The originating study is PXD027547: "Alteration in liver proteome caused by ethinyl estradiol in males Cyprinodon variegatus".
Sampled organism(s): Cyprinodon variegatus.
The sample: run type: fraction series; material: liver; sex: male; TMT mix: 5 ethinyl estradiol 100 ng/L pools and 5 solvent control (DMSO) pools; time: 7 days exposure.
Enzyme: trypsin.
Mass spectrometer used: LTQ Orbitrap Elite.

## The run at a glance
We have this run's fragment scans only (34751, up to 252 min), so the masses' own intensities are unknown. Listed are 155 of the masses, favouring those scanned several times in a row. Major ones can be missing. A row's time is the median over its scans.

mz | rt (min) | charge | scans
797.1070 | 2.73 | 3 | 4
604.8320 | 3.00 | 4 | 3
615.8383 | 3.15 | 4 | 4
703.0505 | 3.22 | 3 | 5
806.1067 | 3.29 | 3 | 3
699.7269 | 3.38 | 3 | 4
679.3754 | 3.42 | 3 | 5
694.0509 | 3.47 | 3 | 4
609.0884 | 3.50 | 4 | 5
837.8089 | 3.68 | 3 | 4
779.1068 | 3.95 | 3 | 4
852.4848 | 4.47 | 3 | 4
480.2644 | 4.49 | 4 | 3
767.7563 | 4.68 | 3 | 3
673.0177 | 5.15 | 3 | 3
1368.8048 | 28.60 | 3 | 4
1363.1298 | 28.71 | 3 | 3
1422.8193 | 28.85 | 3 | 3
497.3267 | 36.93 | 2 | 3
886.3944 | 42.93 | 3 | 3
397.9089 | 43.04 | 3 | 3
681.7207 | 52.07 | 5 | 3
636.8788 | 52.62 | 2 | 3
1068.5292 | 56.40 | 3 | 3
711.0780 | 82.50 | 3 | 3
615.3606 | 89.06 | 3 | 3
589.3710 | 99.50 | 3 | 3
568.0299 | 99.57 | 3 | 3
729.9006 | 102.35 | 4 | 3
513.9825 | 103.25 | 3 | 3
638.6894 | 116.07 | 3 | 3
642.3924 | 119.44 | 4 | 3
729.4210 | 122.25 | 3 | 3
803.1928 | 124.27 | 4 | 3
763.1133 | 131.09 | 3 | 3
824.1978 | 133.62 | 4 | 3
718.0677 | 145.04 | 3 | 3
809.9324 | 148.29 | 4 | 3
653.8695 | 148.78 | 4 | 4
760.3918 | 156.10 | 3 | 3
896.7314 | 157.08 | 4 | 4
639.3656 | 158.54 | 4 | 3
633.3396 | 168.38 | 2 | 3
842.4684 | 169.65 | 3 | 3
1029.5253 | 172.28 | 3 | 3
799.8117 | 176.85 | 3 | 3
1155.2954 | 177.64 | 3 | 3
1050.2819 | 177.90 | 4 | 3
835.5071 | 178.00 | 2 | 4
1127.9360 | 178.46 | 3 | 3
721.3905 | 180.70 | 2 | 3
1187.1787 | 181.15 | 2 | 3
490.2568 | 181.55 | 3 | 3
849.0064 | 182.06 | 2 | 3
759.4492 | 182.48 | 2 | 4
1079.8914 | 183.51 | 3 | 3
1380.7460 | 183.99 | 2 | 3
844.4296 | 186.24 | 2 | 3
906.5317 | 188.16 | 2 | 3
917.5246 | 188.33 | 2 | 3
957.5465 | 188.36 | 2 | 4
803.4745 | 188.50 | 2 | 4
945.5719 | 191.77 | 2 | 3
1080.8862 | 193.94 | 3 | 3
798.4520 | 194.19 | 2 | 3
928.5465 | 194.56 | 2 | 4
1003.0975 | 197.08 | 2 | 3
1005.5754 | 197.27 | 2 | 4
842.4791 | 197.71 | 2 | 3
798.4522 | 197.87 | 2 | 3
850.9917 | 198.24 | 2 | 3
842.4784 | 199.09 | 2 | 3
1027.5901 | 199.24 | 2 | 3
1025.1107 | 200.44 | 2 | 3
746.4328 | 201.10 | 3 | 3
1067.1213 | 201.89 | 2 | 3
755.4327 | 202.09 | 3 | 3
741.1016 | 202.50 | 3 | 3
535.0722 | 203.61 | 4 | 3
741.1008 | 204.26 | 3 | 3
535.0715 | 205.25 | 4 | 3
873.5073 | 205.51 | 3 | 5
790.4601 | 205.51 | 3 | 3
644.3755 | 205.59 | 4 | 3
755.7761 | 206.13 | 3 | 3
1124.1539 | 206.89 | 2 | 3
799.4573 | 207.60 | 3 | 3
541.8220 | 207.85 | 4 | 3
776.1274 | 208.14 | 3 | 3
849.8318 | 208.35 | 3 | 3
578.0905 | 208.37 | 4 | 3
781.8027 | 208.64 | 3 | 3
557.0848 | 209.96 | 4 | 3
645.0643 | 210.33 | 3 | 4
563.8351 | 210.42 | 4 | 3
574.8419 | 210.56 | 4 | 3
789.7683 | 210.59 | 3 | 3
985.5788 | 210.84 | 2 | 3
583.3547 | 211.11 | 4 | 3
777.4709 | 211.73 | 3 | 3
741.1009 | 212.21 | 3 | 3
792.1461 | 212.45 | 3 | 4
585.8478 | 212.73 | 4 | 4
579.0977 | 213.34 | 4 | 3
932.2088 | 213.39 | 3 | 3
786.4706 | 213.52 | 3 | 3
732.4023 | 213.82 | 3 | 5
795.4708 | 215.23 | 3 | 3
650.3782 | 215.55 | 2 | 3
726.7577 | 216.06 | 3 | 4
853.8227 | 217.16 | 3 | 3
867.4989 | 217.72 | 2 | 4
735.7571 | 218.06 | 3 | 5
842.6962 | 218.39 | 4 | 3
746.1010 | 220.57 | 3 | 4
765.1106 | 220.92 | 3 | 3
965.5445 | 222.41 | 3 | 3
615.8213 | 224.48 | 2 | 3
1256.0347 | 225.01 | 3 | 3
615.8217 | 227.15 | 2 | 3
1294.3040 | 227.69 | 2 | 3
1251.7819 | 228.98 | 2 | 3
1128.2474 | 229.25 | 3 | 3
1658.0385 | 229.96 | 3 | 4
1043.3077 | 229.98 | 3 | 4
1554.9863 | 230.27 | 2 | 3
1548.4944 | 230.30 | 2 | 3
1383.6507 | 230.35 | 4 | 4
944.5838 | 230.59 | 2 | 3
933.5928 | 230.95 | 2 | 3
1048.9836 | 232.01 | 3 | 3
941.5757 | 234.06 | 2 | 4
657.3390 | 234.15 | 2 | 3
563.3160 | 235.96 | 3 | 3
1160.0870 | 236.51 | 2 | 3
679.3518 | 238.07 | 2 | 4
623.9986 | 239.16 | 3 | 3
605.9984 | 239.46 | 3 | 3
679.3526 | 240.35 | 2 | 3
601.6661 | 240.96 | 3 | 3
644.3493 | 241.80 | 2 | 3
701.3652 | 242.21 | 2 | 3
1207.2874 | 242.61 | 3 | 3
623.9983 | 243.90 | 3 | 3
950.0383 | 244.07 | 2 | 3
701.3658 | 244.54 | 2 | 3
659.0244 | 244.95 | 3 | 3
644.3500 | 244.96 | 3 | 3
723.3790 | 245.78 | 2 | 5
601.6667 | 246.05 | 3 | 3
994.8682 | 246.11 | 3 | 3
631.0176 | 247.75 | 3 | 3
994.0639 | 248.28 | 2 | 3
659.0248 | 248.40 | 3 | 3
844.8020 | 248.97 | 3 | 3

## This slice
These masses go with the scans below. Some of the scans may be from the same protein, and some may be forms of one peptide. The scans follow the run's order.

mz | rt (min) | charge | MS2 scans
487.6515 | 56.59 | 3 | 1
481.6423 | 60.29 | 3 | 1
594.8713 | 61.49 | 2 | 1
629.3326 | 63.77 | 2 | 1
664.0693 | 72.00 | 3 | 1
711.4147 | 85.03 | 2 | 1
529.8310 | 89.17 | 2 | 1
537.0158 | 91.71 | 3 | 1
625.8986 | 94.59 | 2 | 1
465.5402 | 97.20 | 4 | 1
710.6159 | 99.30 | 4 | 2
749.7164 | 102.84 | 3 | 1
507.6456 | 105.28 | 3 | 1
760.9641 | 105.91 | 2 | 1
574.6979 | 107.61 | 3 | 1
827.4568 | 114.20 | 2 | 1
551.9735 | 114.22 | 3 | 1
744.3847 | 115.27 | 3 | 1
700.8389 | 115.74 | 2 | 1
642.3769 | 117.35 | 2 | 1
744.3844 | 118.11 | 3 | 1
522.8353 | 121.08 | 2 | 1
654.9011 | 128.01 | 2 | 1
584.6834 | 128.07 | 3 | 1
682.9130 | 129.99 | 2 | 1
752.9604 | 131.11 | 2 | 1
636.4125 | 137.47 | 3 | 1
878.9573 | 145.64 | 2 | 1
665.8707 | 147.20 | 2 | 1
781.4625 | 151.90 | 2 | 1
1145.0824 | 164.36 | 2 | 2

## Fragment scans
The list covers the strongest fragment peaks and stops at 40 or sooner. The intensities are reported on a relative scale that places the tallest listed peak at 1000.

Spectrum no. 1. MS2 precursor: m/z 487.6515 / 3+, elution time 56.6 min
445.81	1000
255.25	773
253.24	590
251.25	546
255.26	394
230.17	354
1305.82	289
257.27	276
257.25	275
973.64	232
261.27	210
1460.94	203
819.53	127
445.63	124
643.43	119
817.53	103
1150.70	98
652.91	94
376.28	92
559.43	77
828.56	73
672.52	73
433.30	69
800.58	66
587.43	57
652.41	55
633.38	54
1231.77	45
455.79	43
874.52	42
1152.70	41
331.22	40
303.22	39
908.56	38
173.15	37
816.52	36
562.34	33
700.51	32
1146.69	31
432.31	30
Possible sequences: {"(tmt)-K(tmt)LQAEGK(tmt)": "fairly high"}
Ion assignments:
whole tag 230.17
y1 376.28
y2 433.30
a1 559.43
y3 562.34
b1 587.43
y4 633.38
a2 672.52
b2 700.51
a3 800.58
b3 828.56
y6 874.52
parent 1460.94

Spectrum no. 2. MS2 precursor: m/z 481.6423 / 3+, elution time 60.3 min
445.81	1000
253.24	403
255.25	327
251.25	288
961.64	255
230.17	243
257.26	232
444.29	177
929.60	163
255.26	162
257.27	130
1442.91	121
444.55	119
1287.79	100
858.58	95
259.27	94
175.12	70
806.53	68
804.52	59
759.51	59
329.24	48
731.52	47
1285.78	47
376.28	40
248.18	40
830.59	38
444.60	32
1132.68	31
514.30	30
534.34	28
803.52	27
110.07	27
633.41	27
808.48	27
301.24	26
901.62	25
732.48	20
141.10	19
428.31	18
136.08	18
Possible sequences: {"(tmt)-K(tmt)TAVAPIER": "medium"}
Ion assignments:
y1 175.12
whole tag 230.17
y4 514.30
a3 731.52
b3 759.51
a4 830.59
b4 858.58
parent 1442.91

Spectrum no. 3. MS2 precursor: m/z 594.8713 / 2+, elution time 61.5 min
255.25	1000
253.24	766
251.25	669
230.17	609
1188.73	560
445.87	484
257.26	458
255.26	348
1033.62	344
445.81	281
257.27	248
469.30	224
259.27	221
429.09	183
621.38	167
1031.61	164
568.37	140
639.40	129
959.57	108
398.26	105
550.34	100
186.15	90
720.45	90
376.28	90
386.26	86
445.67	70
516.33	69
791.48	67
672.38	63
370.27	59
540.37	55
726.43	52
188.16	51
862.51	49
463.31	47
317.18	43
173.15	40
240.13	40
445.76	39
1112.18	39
Possible sequences: {"(tmt)-PAAVASSK(tmt)": "high"}
Ion assignments:
whole tag 230.17
a2 370.27
y1 376.28
b2 398.26
y2 463.31
b3 469.30
a4 540.37
y3 550.34
b4 568.37
y4 621.38
b5 639.40
y5 720.45
b6 726.43
y6 791.48
y7 862.51
parent 1188.73

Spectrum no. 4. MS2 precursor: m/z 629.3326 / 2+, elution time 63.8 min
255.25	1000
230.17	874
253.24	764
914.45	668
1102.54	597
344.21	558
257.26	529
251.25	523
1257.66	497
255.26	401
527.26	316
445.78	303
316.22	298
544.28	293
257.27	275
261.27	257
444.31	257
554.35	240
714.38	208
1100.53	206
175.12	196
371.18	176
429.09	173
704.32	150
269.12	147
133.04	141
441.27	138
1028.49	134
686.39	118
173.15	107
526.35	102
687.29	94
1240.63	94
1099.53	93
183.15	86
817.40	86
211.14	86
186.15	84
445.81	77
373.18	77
Possible sequences: {"(tmt)-NPLC(cam)PGNTR": "high"}
Ion assignments:
C(cam) immonium 133.04
y1 175.12
whole tag 230.17
PGN internal 269.12
a1 316.22
b1 344.21
PLC(cam) internal 371.18
y3-NH3 373.18
b2 441.27
a3 526.35
y5-NH3 527.26
y5 544.28
b3 554.35
a4 686.39
y6-NH3 687.29
y6 704.32
b4 714.38
y7 817.40
y8 914.45
parent 1257.66

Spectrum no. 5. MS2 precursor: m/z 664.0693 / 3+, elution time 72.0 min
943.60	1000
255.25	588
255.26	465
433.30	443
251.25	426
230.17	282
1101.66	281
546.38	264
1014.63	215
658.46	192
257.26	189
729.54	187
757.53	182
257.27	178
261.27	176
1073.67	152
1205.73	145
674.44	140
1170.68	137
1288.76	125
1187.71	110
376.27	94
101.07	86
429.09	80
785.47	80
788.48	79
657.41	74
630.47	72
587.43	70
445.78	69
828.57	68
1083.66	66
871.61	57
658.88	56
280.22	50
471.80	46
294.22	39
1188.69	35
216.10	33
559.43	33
Possible sequences: {"(tmt)-K(tmt)AVADASSQQLGK(tmt)": "high"}
Ion assignments:
Q immonium 101.07
SQ internal 216.10
whole tag 230.17
b1^2+ 294.22
y1 376.27
y2 433.30
y3 546.38
a1 559.43
b1 587.43
a2 630.47
y4-NH3 657.41
b2 658.46
b9^2+ 658.88
y4 674.44
a3 729.54
b3 757.53
y5-NH3 785.47
b4 828.57
b5 943.60
b6 1014.63
a7 1073.67
b7-H2O 1083.66
b7 1101.66
b8-H2O 1170.68
b8 1188.69

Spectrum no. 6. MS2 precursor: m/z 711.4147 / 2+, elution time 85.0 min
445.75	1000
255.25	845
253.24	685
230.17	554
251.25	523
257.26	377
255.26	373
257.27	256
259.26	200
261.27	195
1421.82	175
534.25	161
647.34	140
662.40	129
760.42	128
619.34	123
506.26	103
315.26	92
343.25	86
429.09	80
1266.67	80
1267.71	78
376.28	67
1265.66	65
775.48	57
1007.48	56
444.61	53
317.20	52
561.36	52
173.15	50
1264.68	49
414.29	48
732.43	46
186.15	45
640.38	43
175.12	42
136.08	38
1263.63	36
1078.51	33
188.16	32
Possible sequences: {"(tmt)-SGC(cam)LLTGGAK(tmt)": "fairly high"}
Ion assignments:
whole tag 230.17
b1 317.20
y1 376.28
a3 506.26
b3 534.25
y4 561.36
a4 619.34
b4 647.34
y5 662.40
a5 732.43
b5 760.42
y6 775.48
parent 1421.82

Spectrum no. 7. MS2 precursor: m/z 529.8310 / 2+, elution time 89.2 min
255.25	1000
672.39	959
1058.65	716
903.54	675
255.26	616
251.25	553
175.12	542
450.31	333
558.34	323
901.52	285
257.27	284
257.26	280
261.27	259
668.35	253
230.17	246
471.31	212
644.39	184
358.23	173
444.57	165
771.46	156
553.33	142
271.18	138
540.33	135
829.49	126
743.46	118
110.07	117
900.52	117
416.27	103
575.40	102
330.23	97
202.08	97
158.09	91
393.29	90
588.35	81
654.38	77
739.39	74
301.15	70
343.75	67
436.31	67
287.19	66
Possible sequences: {"(tmt)-GALSNVLR": "high"}
Ion assignments:
y1-NH3 158.09
y1 175.12
whole tag 230.17
y2-NH3 271.18
b1 287.19
SNV internal 301.15
a2 330.23
b2 358.23
b3 471.31
b4-H2O 540.33
b4 558.34
y5 588.35
a5 644.39
b5-H2O 654.38
b5 672.39
a6 743.46
b6 771.46
parent 1058.65

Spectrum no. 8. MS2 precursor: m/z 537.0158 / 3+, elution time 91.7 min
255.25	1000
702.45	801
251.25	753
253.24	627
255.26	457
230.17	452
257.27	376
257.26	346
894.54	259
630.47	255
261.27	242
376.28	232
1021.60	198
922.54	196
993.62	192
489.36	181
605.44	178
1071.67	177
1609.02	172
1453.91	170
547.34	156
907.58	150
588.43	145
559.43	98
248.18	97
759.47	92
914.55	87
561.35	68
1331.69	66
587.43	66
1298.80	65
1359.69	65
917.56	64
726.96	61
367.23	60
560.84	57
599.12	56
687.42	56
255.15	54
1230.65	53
Possible sequences: {"(tmt)-K(tmt)N(deam)GYVVLK(tmt)": "high"}
Ion assignments:
whole tag 230.17
y1 376.28
y2 489.36
a1 559.43
b6^2+ 560.84
b1 587.43
y3 588.43
b2 702.45
b3 759.47
a4 894.54
y6 907.58
b4 922.54
a5 993.62
b5 1021.60

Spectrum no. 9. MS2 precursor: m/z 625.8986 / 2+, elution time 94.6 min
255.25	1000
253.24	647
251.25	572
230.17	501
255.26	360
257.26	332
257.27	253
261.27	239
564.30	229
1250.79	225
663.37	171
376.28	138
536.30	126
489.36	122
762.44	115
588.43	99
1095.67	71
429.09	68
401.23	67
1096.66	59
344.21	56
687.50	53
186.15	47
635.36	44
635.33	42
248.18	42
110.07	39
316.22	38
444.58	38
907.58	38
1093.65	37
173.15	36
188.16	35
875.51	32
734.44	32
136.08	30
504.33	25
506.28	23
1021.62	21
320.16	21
Compared with scan 8, this peptide measures about 358.24 Da lighter. Shared peaks include that scan's y1, y2, y3 and y6. Moved by the same mass: scan 8's b2 to 344.21 (b1 here), b3 to 401.23 (b2 here), b4 to 564.30 (b3 here), b5 to 663.37 (b4 here).
Possible sequences: {"(tmt)-NGYVVLK(tmt)": "high"}
Ion assignments:
Y immonium 136.08
whole tag 230.17
a1 316.22
GYV internal 320.16
b1 344.21
y1 376.28
b2 401.23
y2 489.36
a3 536.30
b3 564.30
y3 588.43
b4 663.37
y4 687.50
a5 734.44
b5 762.44
b6 875.51
y6 907.58
parent 1250.79

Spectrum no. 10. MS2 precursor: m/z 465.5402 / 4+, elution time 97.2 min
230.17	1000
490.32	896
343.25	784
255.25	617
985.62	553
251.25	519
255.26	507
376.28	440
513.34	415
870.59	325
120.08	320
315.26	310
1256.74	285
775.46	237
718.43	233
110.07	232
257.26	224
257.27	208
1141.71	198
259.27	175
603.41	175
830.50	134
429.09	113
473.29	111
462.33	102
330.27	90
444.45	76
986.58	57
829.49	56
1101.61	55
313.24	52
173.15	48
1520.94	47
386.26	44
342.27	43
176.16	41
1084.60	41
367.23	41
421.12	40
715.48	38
Possible sequences: {"(tmt)-IFLDGVDK(tmt)HK(tmt)": "high"}
Ion assignments:
H immonium 110.07
F immonium 120.08
whole tag 230.17
a1 315.26
b1 343.25
y1 376.28
a2 462.33
DK(tmt) internal 473.29
b2 490.32
y2 513.34
b3 603.41
b4 718.43
b5 775.46
y3 870.59
y4 985.62
y6 1141.71
y7 1256.74

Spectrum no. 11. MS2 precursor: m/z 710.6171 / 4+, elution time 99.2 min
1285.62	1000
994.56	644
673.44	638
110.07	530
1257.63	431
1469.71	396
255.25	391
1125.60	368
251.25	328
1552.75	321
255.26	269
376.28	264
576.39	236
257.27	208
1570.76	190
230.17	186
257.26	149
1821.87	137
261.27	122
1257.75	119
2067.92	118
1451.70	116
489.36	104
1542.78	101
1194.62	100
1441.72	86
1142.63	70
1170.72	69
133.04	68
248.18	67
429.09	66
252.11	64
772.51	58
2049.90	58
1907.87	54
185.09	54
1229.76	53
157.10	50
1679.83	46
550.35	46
Possible sequences: {"(tmt)-K(tmt)YEDMC(cam)PSTHNMDVPSIK(tmt)": "high"}
Ion assignments:
H immonium 110.07
C(cam) immonium 133.04
PS-CO internal 157.10
PS internal 185.09
whole tag 230.17
HN internal 252.11
y1 376.28
y2 489.36
y3 576.39
y4 673.44
y5 772.51
b4 994.56
b5 1125.60
a6 1257.63
b6 1285.62
a8 1441.72
b8-H2O 1451.70
b8 1469.71
a9 1542.78
b9-H2O 1552.75
b9 1570.76
b11 1821.87
b13 2067.92

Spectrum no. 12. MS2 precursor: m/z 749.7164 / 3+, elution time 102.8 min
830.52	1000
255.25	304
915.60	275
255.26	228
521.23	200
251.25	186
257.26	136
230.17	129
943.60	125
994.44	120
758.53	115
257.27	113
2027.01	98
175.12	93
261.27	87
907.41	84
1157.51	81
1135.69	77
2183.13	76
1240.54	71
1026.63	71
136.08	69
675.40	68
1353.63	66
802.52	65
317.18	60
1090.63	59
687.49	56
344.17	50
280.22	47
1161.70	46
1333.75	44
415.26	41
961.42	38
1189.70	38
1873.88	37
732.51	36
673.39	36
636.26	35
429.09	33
Possible sequences: {"(tmt)-K(tmt)GADIM(ox)YSGTLDC(cam)WR": "low", "(tmt)-K(tmt)GADIM(ox)YSGTIDC(cam)WR": "low"}
Ion assignments (top candidate):
Y immonium 136.08
y1 175.12
whole tag 230.17
y2-NH3 344.17
y3 521.23
y4 636.26
a3 687.49
a4 802.52
b4 830.52
y7 907.41
a5 915.60
b5 943.60
y8 994.44
b6-CH4SO 1026.63
b6 1090.63
y9 1157.51
b7-CH4SO 1189.70
y10-CH4SO 1240.54
b9-CH4SO 1333.75
y11-CH4SO 1353.63

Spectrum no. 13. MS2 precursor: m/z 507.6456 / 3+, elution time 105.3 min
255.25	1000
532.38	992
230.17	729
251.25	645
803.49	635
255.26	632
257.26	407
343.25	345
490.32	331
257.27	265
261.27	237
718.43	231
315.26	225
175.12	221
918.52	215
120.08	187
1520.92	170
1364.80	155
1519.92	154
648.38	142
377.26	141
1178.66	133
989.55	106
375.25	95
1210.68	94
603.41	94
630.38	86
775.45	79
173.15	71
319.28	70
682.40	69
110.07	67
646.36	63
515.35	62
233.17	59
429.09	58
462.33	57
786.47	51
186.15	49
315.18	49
Possible sequences: {"(tmt)-IFLDGVDK(tmt)R": "high"}
Ion assignments:
F immonium 120.08
y1 175.12
whole tag 230.17
a1 315.26
b1 343.25
a2 462.33
b2 490.32
y2-NH3 515.35
y2 532.38
b3 603.41
y3-NH3 630.38
b4 718.43
b5 775.45
y5-NH3 786.47
y5 803.49
y6 918.52
b7 989.55
parent 1520.92

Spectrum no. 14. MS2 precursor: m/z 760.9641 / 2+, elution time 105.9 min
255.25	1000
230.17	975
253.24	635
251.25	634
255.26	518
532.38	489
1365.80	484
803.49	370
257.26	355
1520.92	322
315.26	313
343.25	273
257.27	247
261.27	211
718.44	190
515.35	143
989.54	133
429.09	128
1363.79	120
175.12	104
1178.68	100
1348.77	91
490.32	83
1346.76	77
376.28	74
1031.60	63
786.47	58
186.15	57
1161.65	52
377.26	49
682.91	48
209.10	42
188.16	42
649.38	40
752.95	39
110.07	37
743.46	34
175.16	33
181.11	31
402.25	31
Same neutral mass as scan 13, at another charge. The peaks in common include that scan's b1, b2, b4, b7, y1, y2 and y5.
Possible sequences: {"(tmt)-IFLDGVDK(tmt)R": "high"}
Ion assignments:
y1 175.12
whole tag 230.17
a1 315.26
b1 343.25
y5^2+ 402.25
b2 490.32
y2-NH3 515.35
y2 532.38
b4 718.44
y5-NH3 786.47
y5 803.49
b7 989.54
y7 1031.60
y8-NH3 1161.65
y8 1178.68
parent 1520.92

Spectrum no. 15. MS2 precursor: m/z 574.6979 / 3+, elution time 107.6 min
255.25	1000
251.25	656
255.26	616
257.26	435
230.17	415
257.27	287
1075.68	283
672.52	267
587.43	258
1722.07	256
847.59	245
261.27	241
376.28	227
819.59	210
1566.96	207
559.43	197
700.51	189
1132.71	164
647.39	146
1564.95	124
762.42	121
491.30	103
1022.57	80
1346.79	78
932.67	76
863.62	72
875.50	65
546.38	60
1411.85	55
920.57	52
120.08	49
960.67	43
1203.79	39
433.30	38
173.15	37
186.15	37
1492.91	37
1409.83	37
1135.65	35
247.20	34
Possible sequences: {"(tmt)-K(tmt)IFLDGVDK(tmt)": "high"}
Ion assignments:
F immonium 120.08
whole tag 230.17
y1 376.28
y2 491.30
a1 559.43
b1 587.43
y4 647.39
a2 672.52
b2 700.51
y5 762.42
a3 819.59
b3 847.59
y6 875.50
a4 932.67
b4 960.67
y7 1022.57
b5 1075.68
b6 1132.71
y8 1135.65
parent 1722.07

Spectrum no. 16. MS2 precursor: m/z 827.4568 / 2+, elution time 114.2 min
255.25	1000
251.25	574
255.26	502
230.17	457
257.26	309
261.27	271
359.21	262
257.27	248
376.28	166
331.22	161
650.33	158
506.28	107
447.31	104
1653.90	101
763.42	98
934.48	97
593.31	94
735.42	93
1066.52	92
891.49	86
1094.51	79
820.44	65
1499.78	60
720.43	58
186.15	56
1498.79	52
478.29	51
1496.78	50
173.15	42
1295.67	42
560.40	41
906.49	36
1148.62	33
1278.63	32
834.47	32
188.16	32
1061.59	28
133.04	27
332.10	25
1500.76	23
Possible sequences: {"(tmt)-EFSGLGNC(cam)LAK(tmt)": "high"}
Ion assignments:
C(cam) immonium 133.04
whole tag 230.17
a1 331.22
GNC(cam) internal 332.10
b1 359.21
y1 376.28
y2 447.31
a2 478.29
b2 506.28
y3 560.40
b3 593.31
b4 650.33
y4 720.43
a5 735.42
b5 763.42
b6 820.44
y5 834.47
y6 891.49
a7 906.49
b7 934.48
y8 1061.59
a8 1066.52
b8 1094.51
b10 1278.63
parent 1653.90

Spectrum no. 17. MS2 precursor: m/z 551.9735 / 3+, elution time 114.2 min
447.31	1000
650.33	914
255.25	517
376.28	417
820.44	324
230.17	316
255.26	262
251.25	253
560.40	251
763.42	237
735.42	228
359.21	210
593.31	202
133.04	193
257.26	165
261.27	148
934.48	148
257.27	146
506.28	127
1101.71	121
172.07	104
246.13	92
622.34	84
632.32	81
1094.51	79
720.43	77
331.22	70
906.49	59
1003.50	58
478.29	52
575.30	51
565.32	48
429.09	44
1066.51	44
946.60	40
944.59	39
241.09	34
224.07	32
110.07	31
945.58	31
Same neutral mass as scan 16, at another charge and at about the same time. The peaks in common include that scan's b5, b6, b7, b8, y1, y2, y3 and y4.
Possible sequences: {"(tmt)-EFSGLGNC(cam)LAK(tmt)": "high"}
Ion assignments:
C(cam) immonium 133.04
GN internal 172.07
whole tag 230.17
a1 331.22
b1 359.21
y1 376.28
y2 447.31
a2 478.29
b2 506.28
y3 560.40
a3 565.32
b3-H2O 575.30
b3 593.31
a4 622.34
b4-H2O 632.32
b4 650.33
y4 720.43
a5 735.42
b5 763.42
b6 820.44
a7 906.49
b7 934.48
a8 1066.51
b8 1094.51

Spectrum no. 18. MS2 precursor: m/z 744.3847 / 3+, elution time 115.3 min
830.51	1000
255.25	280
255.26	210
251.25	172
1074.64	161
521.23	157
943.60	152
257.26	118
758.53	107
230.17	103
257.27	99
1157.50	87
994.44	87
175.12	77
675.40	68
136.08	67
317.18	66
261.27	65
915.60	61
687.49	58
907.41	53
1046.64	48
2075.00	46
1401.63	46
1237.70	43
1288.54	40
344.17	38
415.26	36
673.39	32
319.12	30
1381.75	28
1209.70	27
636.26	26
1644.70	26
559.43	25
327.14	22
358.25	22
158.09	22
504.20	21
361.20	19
Possible sequences: {"(tmt)-K(tmt)GADIMYSGTLDC(cam)WR": "low", "(tmt)-K(tmt)GADIMYSGTIDC(cam)WR": "low"}
Ion assignments (top candidate):
Y immonium 136.08
y1-NH3 158.09
y1 175.12
whole tag 230.17
y2-NH3 344.17
b3^2+ 358.25
y2 361.20
y3-NH3 504.20
y3 521.23
a1 559.43
y4 636.26
a3 687.49
b4 830.51
y7 907.41
a5 915.60
b5 943.60
y8 994.44
a6 1046.64
b6 1074.64
y9 1157.50
a7 1209.70
b7 1237.70
y10 1288.54
b9 1381.75
y11 1401.63

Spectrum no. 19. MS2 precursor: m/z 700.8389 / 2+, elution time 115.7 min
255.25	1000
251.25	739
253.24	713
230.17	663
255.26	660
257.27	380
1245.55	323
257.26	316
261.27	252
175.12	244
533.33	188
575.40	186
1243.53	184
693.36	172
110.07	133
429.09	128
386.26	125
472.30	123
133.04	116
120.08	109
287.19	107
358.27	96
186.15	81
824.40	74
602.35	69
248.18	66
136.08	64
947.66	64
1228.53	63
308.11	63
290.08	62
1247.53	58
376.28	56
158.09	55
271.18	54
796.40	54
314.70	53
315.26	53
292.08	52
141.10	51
Possible sequences: {"(tmt)-GVFC(cam)MC(cam)ELR": "fairly high"}
Ion assignments:
F immonium 120.08
C(cam) immonium 133.04
y1-NH3 158.09
y1 175.12
whole tag 230.17
y2-NH3 271.18
b1 287.19
a2 358.27
b2 386.26
b3 533.33
b4 693.36
a5 796.40
b5 824.40

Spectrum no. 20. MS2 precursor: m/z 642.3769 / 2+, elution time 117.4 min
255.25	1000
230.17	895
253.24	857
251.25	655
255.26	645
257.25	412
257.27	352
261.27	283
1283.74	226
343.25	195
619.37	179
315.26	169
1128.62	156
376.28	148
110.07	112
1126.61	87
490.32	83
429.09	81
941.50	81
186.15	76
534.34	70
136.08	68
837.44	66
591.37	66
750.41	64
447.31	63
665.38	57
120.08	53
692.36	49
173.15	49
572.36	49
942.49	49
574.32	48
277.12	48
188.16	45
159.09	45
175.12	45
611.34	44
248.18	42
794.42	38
Possible sequences: {"(tmt)-LFEMSAK(tmt)": "high"}
Ion assignments:
F immonium 120.08
whole tag 230.17
a1 315.26
b1 343.25
y1 376.28
y2 447.31
b2 490.32
y3 534.34
a3 591.37
b3 619.37
y4 665.38
b4 750.41
y5 794.42
b5 837.44
y6 941.50
parent 1283.74

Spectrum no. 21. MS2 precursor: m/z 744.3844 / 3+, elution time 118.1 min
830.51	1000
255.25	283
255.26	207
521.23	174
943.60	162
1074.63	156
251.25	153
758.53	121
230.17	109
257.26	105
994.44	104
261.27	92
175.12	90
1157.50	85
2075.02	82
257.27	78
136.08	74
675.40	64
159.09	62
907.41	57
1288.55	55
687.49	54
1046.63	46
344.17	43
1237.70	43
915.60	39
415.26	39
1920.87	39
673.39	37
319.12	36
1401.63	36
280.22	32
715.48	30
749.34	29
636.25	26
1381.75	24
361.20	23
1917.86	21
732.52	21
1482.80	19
Possible sequences: {"(tmt)-K(tmt)GADIMYSGTLDC(cam)WR": "low", "(tmt)-K(tmt)GADIMYSGTIDC(cam)WR": "low"}
Ion assignments (top candidate):
Y immonium 136.08
W immonium 159.09
y1 175.12
whole tag 230.17
y2-NH3 344.17
y2 361.20
y3 521.23
y4 636.25
a3 687.49
b3 715.48
y5 749.34
b4 830.51
y7 907.41
a5 915.60
b5 943.60
y8 994.44
b6 1074.63
y9 1157.50
b7 1237.70
y10 1288.55
b9 1381.75
y11 1401.63
b10 1482.80

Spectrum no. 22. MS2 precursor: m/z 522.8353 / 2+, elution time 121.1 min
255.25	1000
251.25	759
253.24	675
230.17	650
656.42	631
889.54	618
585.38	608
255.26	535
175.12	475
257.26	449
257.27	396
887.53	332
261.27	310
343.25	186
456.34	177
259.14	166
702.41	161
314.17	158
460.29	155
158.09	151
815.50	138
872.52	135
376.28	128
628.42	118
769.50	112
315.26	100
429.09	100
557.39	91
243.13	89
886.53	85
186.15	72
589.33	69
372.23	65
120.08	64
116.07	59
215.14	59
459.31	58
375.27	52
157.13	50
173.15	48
Possible sequences: {"(tmt)-LLEALTR": "fairly high"}
Ion assignments:
y1-NH3 158.09
y1 175.12
whole tag 230.17
y2-NH3 259.14
LEA internal 314.17
a1 315.26
b1 343.25
y3-NH3 372.23
b2 456.34
y4 460.29
a3 557.39
b3 585.38
y5 589.33
a4 628.42
b4 656.42
y6 702.41
b5 769.50

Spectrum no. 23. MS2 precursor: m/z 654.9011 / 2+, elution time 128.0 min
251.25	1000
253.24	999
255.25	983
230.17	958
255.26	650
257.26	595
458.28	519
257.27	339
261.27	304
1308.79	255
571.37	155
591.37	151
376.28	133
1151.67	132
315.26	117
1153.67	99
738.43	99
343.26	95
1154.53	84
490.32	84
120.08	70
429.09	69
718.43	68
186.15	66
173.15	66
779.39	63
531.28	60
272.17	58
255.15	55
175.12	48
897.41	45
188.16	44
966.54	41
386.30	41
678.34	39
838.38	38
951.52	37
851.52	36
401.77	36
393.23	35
Possible sequences: {"(tmt)-IDIFTNK(tmt)": "high"}
Ion assignments:
F immonium 120.08
whole tag 230.17
a1 315.26
b1 343.26
y1 376.28
b2 458.28
y2 490.32
b3 571.37
y3 591.37
b4 718.43
y4 738.43
y5 851.52
y6 966.54
parent 1308.79

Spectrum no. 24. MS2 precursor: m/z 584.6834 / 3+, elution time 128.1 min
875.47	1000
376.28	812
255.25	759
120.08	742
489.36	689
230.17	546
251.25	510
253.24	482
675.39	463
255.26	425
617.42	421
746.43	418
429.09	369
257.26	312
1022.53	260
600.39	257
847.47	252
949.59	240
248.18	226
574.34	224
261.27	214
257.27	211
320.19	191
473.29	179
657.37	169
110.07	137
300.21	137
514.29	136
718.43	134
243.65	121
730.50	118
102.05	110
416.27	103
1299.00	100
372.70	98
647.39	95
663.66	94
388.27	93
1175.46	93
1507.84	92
Possible sequences: {"(tmt)-SVGTTAEFIQLK(tmt)": "high"}
Ion assignments:
E immonium 102.05
F immonium 120.08
whole tag 230.17
y1 376.28
a2 388.27
b2 416.27
b3 473.29
y2 489.36
b4 574.34
y3-NH3 600.39
y3 617.42
b5-H2O 657.37
b5 675.39
y11^2+ 718.43
y4 730.50
b6 746.43
a7 847.47
b7 875.47
b8 1022.53

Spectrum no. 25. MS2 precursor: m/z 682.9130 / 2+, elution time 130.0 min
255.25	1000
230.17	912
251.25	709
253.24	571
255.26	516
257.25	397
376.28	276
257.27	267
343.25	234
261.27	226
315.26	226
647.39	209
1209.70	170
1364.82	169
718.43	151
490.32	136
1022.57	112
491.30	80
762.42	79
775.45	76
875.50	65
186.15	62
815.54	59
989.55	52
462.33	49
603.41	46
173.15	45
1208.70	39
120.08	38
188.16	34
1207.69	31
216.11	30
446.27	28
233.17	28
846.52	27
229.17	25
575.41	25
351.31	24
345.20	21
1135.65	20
Relative to scan 14, the neutral mass is about 156.10 Da lighter. Recurring here: scan 14's b1, b2, b4 and b7. Moved by the same mass: that scan's y2 to 376.28 (y1 here), y5 to 647.39 (y4 here), y7 to 875.50 (y6 here), y8 to 1022.57 (y7 here).
Possible sequences: {"(tmt)-IFLDGVDK(tmt)": "high"}
Ion assignments:
F immonium 120.08
whole tag 230.17
a1 315.26
b1 343.25
y1 376.28
a2 462.33
b2 490.32
y2 491.30
a3 575.41
b3 603.41
y4 647.39
b4 718.43
y5 762.42
b5 775.45
y6 875.50
b7 989.55
y7 1022.57
parent 1364.82

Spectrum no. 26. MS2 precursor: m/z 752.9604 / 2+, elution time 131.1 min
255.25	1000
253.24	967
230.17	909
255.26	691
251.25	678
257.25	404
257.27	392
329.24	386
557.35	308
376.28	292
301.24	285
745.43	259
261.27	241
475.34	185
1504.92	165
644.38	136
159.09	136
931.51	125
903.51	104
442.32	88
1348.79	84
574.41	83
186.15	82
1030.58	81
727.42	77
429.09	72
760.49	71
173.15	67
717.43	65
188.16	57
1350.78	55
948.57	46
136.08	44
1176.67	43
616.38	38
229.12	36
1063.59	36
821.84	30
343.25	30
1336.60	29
Possible sequences: {"(tmt)-VIDSTWVVK(tmt)": "high"}
Ion assignments:
W immonium 159.09
whole tag 230.17
a1 301.24
b1 329.24
y1 376.28
b2 442.32
y2 475.34
b3 557.35
y3 574.41
b4 644.38
a5 717.43
b5-H2O 727.42
b5 745.43
y4 760.49
a6 903.51
b6 931.51
y6 948.57
b7 1030.58
y7 1063.59
parent 1504.92

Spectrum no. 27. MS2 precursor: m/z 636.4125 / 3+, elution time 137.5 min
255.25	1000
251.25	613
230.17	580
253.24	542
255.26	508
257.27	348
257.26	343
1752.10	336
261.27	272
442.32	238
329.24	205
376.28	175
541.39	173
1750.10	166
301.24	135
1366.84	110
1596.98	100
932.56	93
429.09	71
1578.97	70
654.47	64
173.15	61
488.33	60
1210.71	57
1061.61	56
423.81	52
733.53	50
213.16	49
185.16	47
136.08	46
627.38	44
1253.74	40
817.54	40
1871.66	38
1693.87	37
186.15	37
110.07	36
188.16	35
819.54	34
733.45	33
Possible sequences: {"(tmt)-VLVLYDELK(tmt)K(tmt)": "low", "(tmt)-VLVLYDEIK(tmt)K(tmt)": "low"}
Ion assignments (top candidate):
Y immonium 136.08
whole tag 230.17
a1 301.24
b1 329.24
y1 376.28
y3^2+ 423.81
b2 442.32
y4^2+ 488.33
b3 541.39
y6^2+ 627.38
b4 654.47
y8^2+ 733.45
y2 733.53
b5 817.54
b6 932.56
b7 1061.61
y6 1253.74
y7 1366.84
y9 1578.97

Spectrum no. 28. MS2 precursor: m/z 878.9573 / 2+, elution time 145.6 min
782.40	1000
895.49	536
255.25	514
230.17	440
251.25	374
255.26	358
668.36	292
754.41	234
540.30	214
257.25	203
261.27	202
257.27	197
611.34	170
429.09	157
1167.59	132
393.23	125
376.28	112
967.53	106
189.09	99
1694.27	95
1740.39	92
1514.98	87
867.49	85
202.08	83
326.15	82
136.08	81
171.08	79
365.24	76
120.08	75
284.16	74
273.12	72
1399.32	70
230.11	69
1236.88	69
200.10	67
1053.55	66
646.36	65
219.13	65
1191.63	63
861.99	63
Possible sequences: {"(tmt)-YFAGNLASGGAAGATSL": "high"}
Ion assignments:
F immonium 120.08
Y immonium 136.08
TS-H2O internal 171.08
TS internal 189.09
GAA internal 200.10
SGG internal 202.08
y2 219.13
GAT internal 230.11
whole tag 230.17
ASGG internal 273.12
a1 365.24
b1 393.23
b2 540.30
b3 611.34
b4 668.36
a5 754.41
b5 782.40
a6 867.49
b6 895.49
b8 1053.55
b10 1167.59

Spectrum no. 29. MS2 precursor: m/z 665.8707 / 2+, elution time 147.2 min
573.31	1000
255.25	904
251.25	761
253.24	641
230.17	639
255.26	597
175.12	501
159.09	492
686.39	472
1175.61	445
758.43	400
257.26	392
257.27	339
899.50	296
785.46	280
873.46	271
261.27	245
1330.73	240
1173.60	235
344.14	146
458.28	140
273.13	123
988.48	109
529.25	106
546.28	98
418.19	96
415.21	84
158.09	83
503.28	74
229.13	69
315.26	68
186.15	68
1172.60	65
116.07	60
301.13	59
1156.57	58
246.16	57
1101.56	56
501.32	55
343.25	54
Possible sequences: {"(tmt)-LDDIVNWAR": "high"}
Ion assignments:
y1-NH3 158.09
W immonium 159.09
y1 175.12
y2-NH3 229.13
whole tag 230.17
y2 246.16
NW-CO internal 273.13
NW internal 301.13
a1 315.26
b1 343.25
DDI internal 344.14
y3-NH3 415.21
b2 458.28
y4-NH3 529.25
y4 546.28
b3 573.31
b4 686.39
y6 758.43
b5 785.46
y7 873.46
b6 899.50
y8 988.48
parent 1330.73

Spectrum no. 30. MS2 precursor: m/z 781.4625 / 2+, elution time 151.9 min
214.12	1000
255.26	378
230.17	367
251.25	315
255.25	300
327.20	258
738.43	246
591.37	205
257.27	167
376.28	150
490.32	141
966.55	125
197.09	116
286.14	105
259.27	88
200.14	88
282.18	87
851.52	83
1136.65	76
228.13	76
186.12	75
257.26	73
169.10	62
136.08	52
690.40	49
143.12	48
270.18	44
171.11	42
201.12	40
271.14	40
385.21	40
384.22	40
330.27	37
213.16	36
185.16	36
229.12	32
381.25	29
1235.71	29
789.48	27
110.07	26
Compared with scan 23, the neutral mass is about 253.12 Da heavier. Recurring here: scan 23's y1, y2, y3, y4, y5 and y6.
Possible sequences: {"VNLVGIDIFTNK(tmt)": "high"}
Ion assignments:
GI-CO internal 143.12
GI internal 171.11
LV-CO internal 185.16
a2 186.12
b2-NH3 197.09
NL-CO internal 200.14
ID-CO internal 201.12
LV internal 213.16
b2 214.12
NL internal 228.13
ID internal 229.12
whole tag 230.17
LVG internal 270.18
GID internal 286.14
b3 327.20
y1 376.28
NLVG internal 384.22
VGID internal 385.21
y2 490.32
y3 591.37
y4 738.43
y5 851.52
y6 966.55
y8 1136.65
y9 1235.71

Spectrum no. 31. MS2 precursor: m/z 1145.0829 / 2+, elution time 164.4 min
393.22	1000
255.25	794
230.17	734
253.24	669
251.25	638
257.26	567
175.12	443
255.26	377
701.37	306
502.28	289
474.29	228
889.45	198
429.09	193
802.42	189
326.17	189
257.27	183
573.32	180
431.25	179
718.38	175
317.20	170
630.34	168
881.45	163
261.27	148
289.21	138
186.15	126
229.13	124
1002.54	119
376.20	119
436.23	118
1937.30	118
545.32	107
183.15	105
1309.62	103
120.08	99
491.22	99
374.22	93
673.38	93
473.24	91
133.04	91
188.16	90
Possible sequences: {"(tmt)-SGGAAGATSLC(cam)FVYPLDFAR": "high"}
Ion assignments:
F immonium 120.08
C(cam) immonium 133.04
y1 175.12
y2-NH3 229.13
whole tag 230.17
a1 289.21
b1 317.20
PLD internal 326.17
b2 374.22
y3-NH3 376.20
y3 393.22
b3 431.25
PLDF internal 473.24
a4 474.29
y4-NH3 491.22
b4 502.28
a5 545.32
b5 573.32
b6 630.34
a7 673.38
b7 701.37
y6 718.38
b8 802.42
y7 881.45
b9 889.45
b10 1002.54
b12 1309.62

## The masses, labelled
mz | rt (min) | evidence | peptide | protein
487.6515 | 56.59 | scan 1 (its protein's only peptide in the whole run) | (tmt)-K(tmt)LQAEGK(tmt) | Sterol-C5-desaturase (A0A3Q2GES9) (rests on one peptide)
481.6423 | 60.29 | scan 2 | (tmt)-K(tmt)TAVAPIER (uncertain) | ADP/ATP translocase (A0A3Q2DA65), if the peptide is right
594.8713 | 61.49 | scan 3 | (tmt)-PAAVASSK(tmt) | NADH dehydrogenase [ubiquinone] iron-sulfur protein 7, mitochondrial (A0A3Q2DA44)
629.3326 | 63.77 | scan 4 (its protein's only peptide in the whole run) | (tmt)-NPLC(cam)PGNTR | Galactose-1-phosphate uridylyltransferase (A0A3Q2C9X1) (rests on one peptide)
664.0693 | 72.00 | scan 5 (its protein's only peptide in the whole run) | (tmt)-K(tmt)AVADASSQQLGK(tmt) | Peroxisomal biogenesis factor 11 gamma (A0A3Q2D9Z6) (rests on one peptide)
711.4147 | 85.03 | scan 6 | (tmt)-SGC(cam)LLTGGAK(tmt) | EMAP like 4 (A0A3Q2CQF3)
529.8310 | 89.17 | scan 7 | (tmt)-GALSNVLR | ADP/ATP translocase (A0A3Q2DA65)
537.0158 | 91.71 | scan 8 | (tmt)-K(tmt)N(deam)GYVVLK(tmt) | Eukaryotic translation initiation factor 5A (A0A3Q2D3X4)
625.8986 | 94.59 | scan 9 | (tmt)-NGYVVLK(tmt) | Eukaryotic translation initiation factor 5A (A0A3Q2D3X4)
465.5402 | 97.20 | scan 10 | (tmt)-IFLDGVDK(tmt)HK(tmt) | ADP/ATP translocase (A0A3Q2DA65)
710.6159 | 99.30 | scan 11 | (tmt)-K(tmt)YEDMC(cam)PSTHNMDVPSIK(tmt) | Eukaryotic translation initiation factor 5A (A0A3Q2D3X4)
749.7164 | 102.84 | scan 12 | (tmt)-K(tmt)GADIM(ox)YSGTLDC(cam)WR (I or L uncertain) | ADP/ATP translocase (A0A3Q2DA65)
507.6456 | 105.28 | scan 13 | (tmt)-IFLDGVDK(tmt)R | a variant or close relative of ADP/ATP translocase (A0A3Q2DA65)
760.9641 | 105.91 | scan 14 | (tmt)-IFLDGVDK(tmt)R | a variant or close relative of ADP/ATP translocase (A0A3Q2DA65)
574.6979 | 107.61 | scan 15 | (tmt)-K(tmt)IFLDGVDK(tmt) | ADP/ATP translocase (A0A3Q2DA65)
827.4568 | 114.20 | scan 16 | (tmt)-EFSGLGNC(cam)LAK(tmt) | ADP/ATP translocase (A0A3Q2DA65)
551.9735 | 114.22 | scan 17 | (tmt)-EFSGLGNC(cam)LAK(tmt) | ADP/ATP translocase (A0A3Q2DA65)
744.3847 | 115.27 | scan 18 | (tmt)-K(tmt)GADIMYSGTLDC(cam)WR (I or L uncertain) | ADP/ATP translocase (A0A3Q2DA65)
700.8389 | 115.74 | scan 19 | (tmt)-GVFC(cam)MC(cam)ELR | EMAP like 4 (A0A3Q2CQF3)
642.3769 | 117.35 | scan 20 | (tmt)-LFEMSAK(tmt) | Purple acid phosphatase (A0A3Q2DAN3)
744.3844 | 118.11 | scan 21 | (tmt)-K(tmt)GADIMYSGTLDC(cam)WR (I or L uncertain) | ADP/ATP translocase (A0A3Q2DA65)
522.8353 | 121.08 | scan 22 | (tmt)-LLEALTR | Ufm1-specific protease 2 (A0A3Q2CUA6)
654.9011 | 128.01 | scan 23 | (tmt)-IDIFTNK(tmt) | Eukaryotic translation initiation factor 5A (A0A3Q2D3X4)
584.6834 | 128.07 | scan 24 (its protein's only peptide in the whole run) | (tmt)-SVGTTAEFIQLK(tmt) | B30.2/SPRY domain-containing protein (A0A3Q2EF29) (rests on one peptide)
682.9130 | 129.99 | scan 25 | (tmt)-IFLDGVDK(tmt) | ADP/ATP translocase (A0A3Q2DA65)
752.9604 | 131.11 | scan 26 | (tmt)-VIDSTWVVK(tmt) | Purple acid phosphatase (A0A3Q2DAN3)
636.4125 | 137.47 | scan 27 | (tmt)-VLVLYDELK(tmt)K(tmt) (I or L uncertain) | ADP/ATP translocase (A0A3Q2DA65)
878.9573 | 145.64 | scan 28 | (tmt)-YFAGNLASGGAAGATSL | ADP/ATP translocase (A0A3Q2DA65)
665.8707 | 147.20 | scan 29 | (tmt)-LDDIVNWAR | NADH dehydrogenase [ubiquinone] iron-sulfur protein 7, mitochondrial (A0A3Q2DA44)
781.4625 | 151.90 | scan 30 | VNLVGIDIFTNK(tmt) | Eukaryotic translation initiation factor 5A (A0A3Q2D3X4)
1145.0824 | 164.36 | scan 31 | (tmt)-SGGAAGATSLC(cam)FVYPLDFAR | ADP/ATP translocase (A0A3Q2DA65)

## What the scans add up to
- Scans 3 and 29: 2 peptides of NADH dehydrogenase [ubiquinone] iron-sulfur protein 7, mitochondrial (A0A3Q2DA44). These scans cover residues 96-103 and 111-119 of its 257 residues.
- Scans 6 and 19: 2 peptides of EMAP like 4 (A0A3Q2CQF3). These scans cover residues 400-418 of its 857 residues.
- Scans 7, 10, 12, 13, 14, 15, 16, 17, 18, 21, 25, 27, 28 and 31: 10 peptides of ADP/ATP translocase (A0A3Q2DA65) or of its close relatives. Scan 2 may belong here too.
- Scans 8, 9, 11, 23 and 30: 5 peptides of Eukaryotic translation initiation factor 5A (A0A3Q2D3X4). These scans cover residues 28-35 and 57-86 of its 156 residues.
- Scans 20 and 26: 2 peptides of Purple acid phosphatase (A0A3Q2DAN3). These scans cover residues 89-95 and 446-454 of its 466 residues.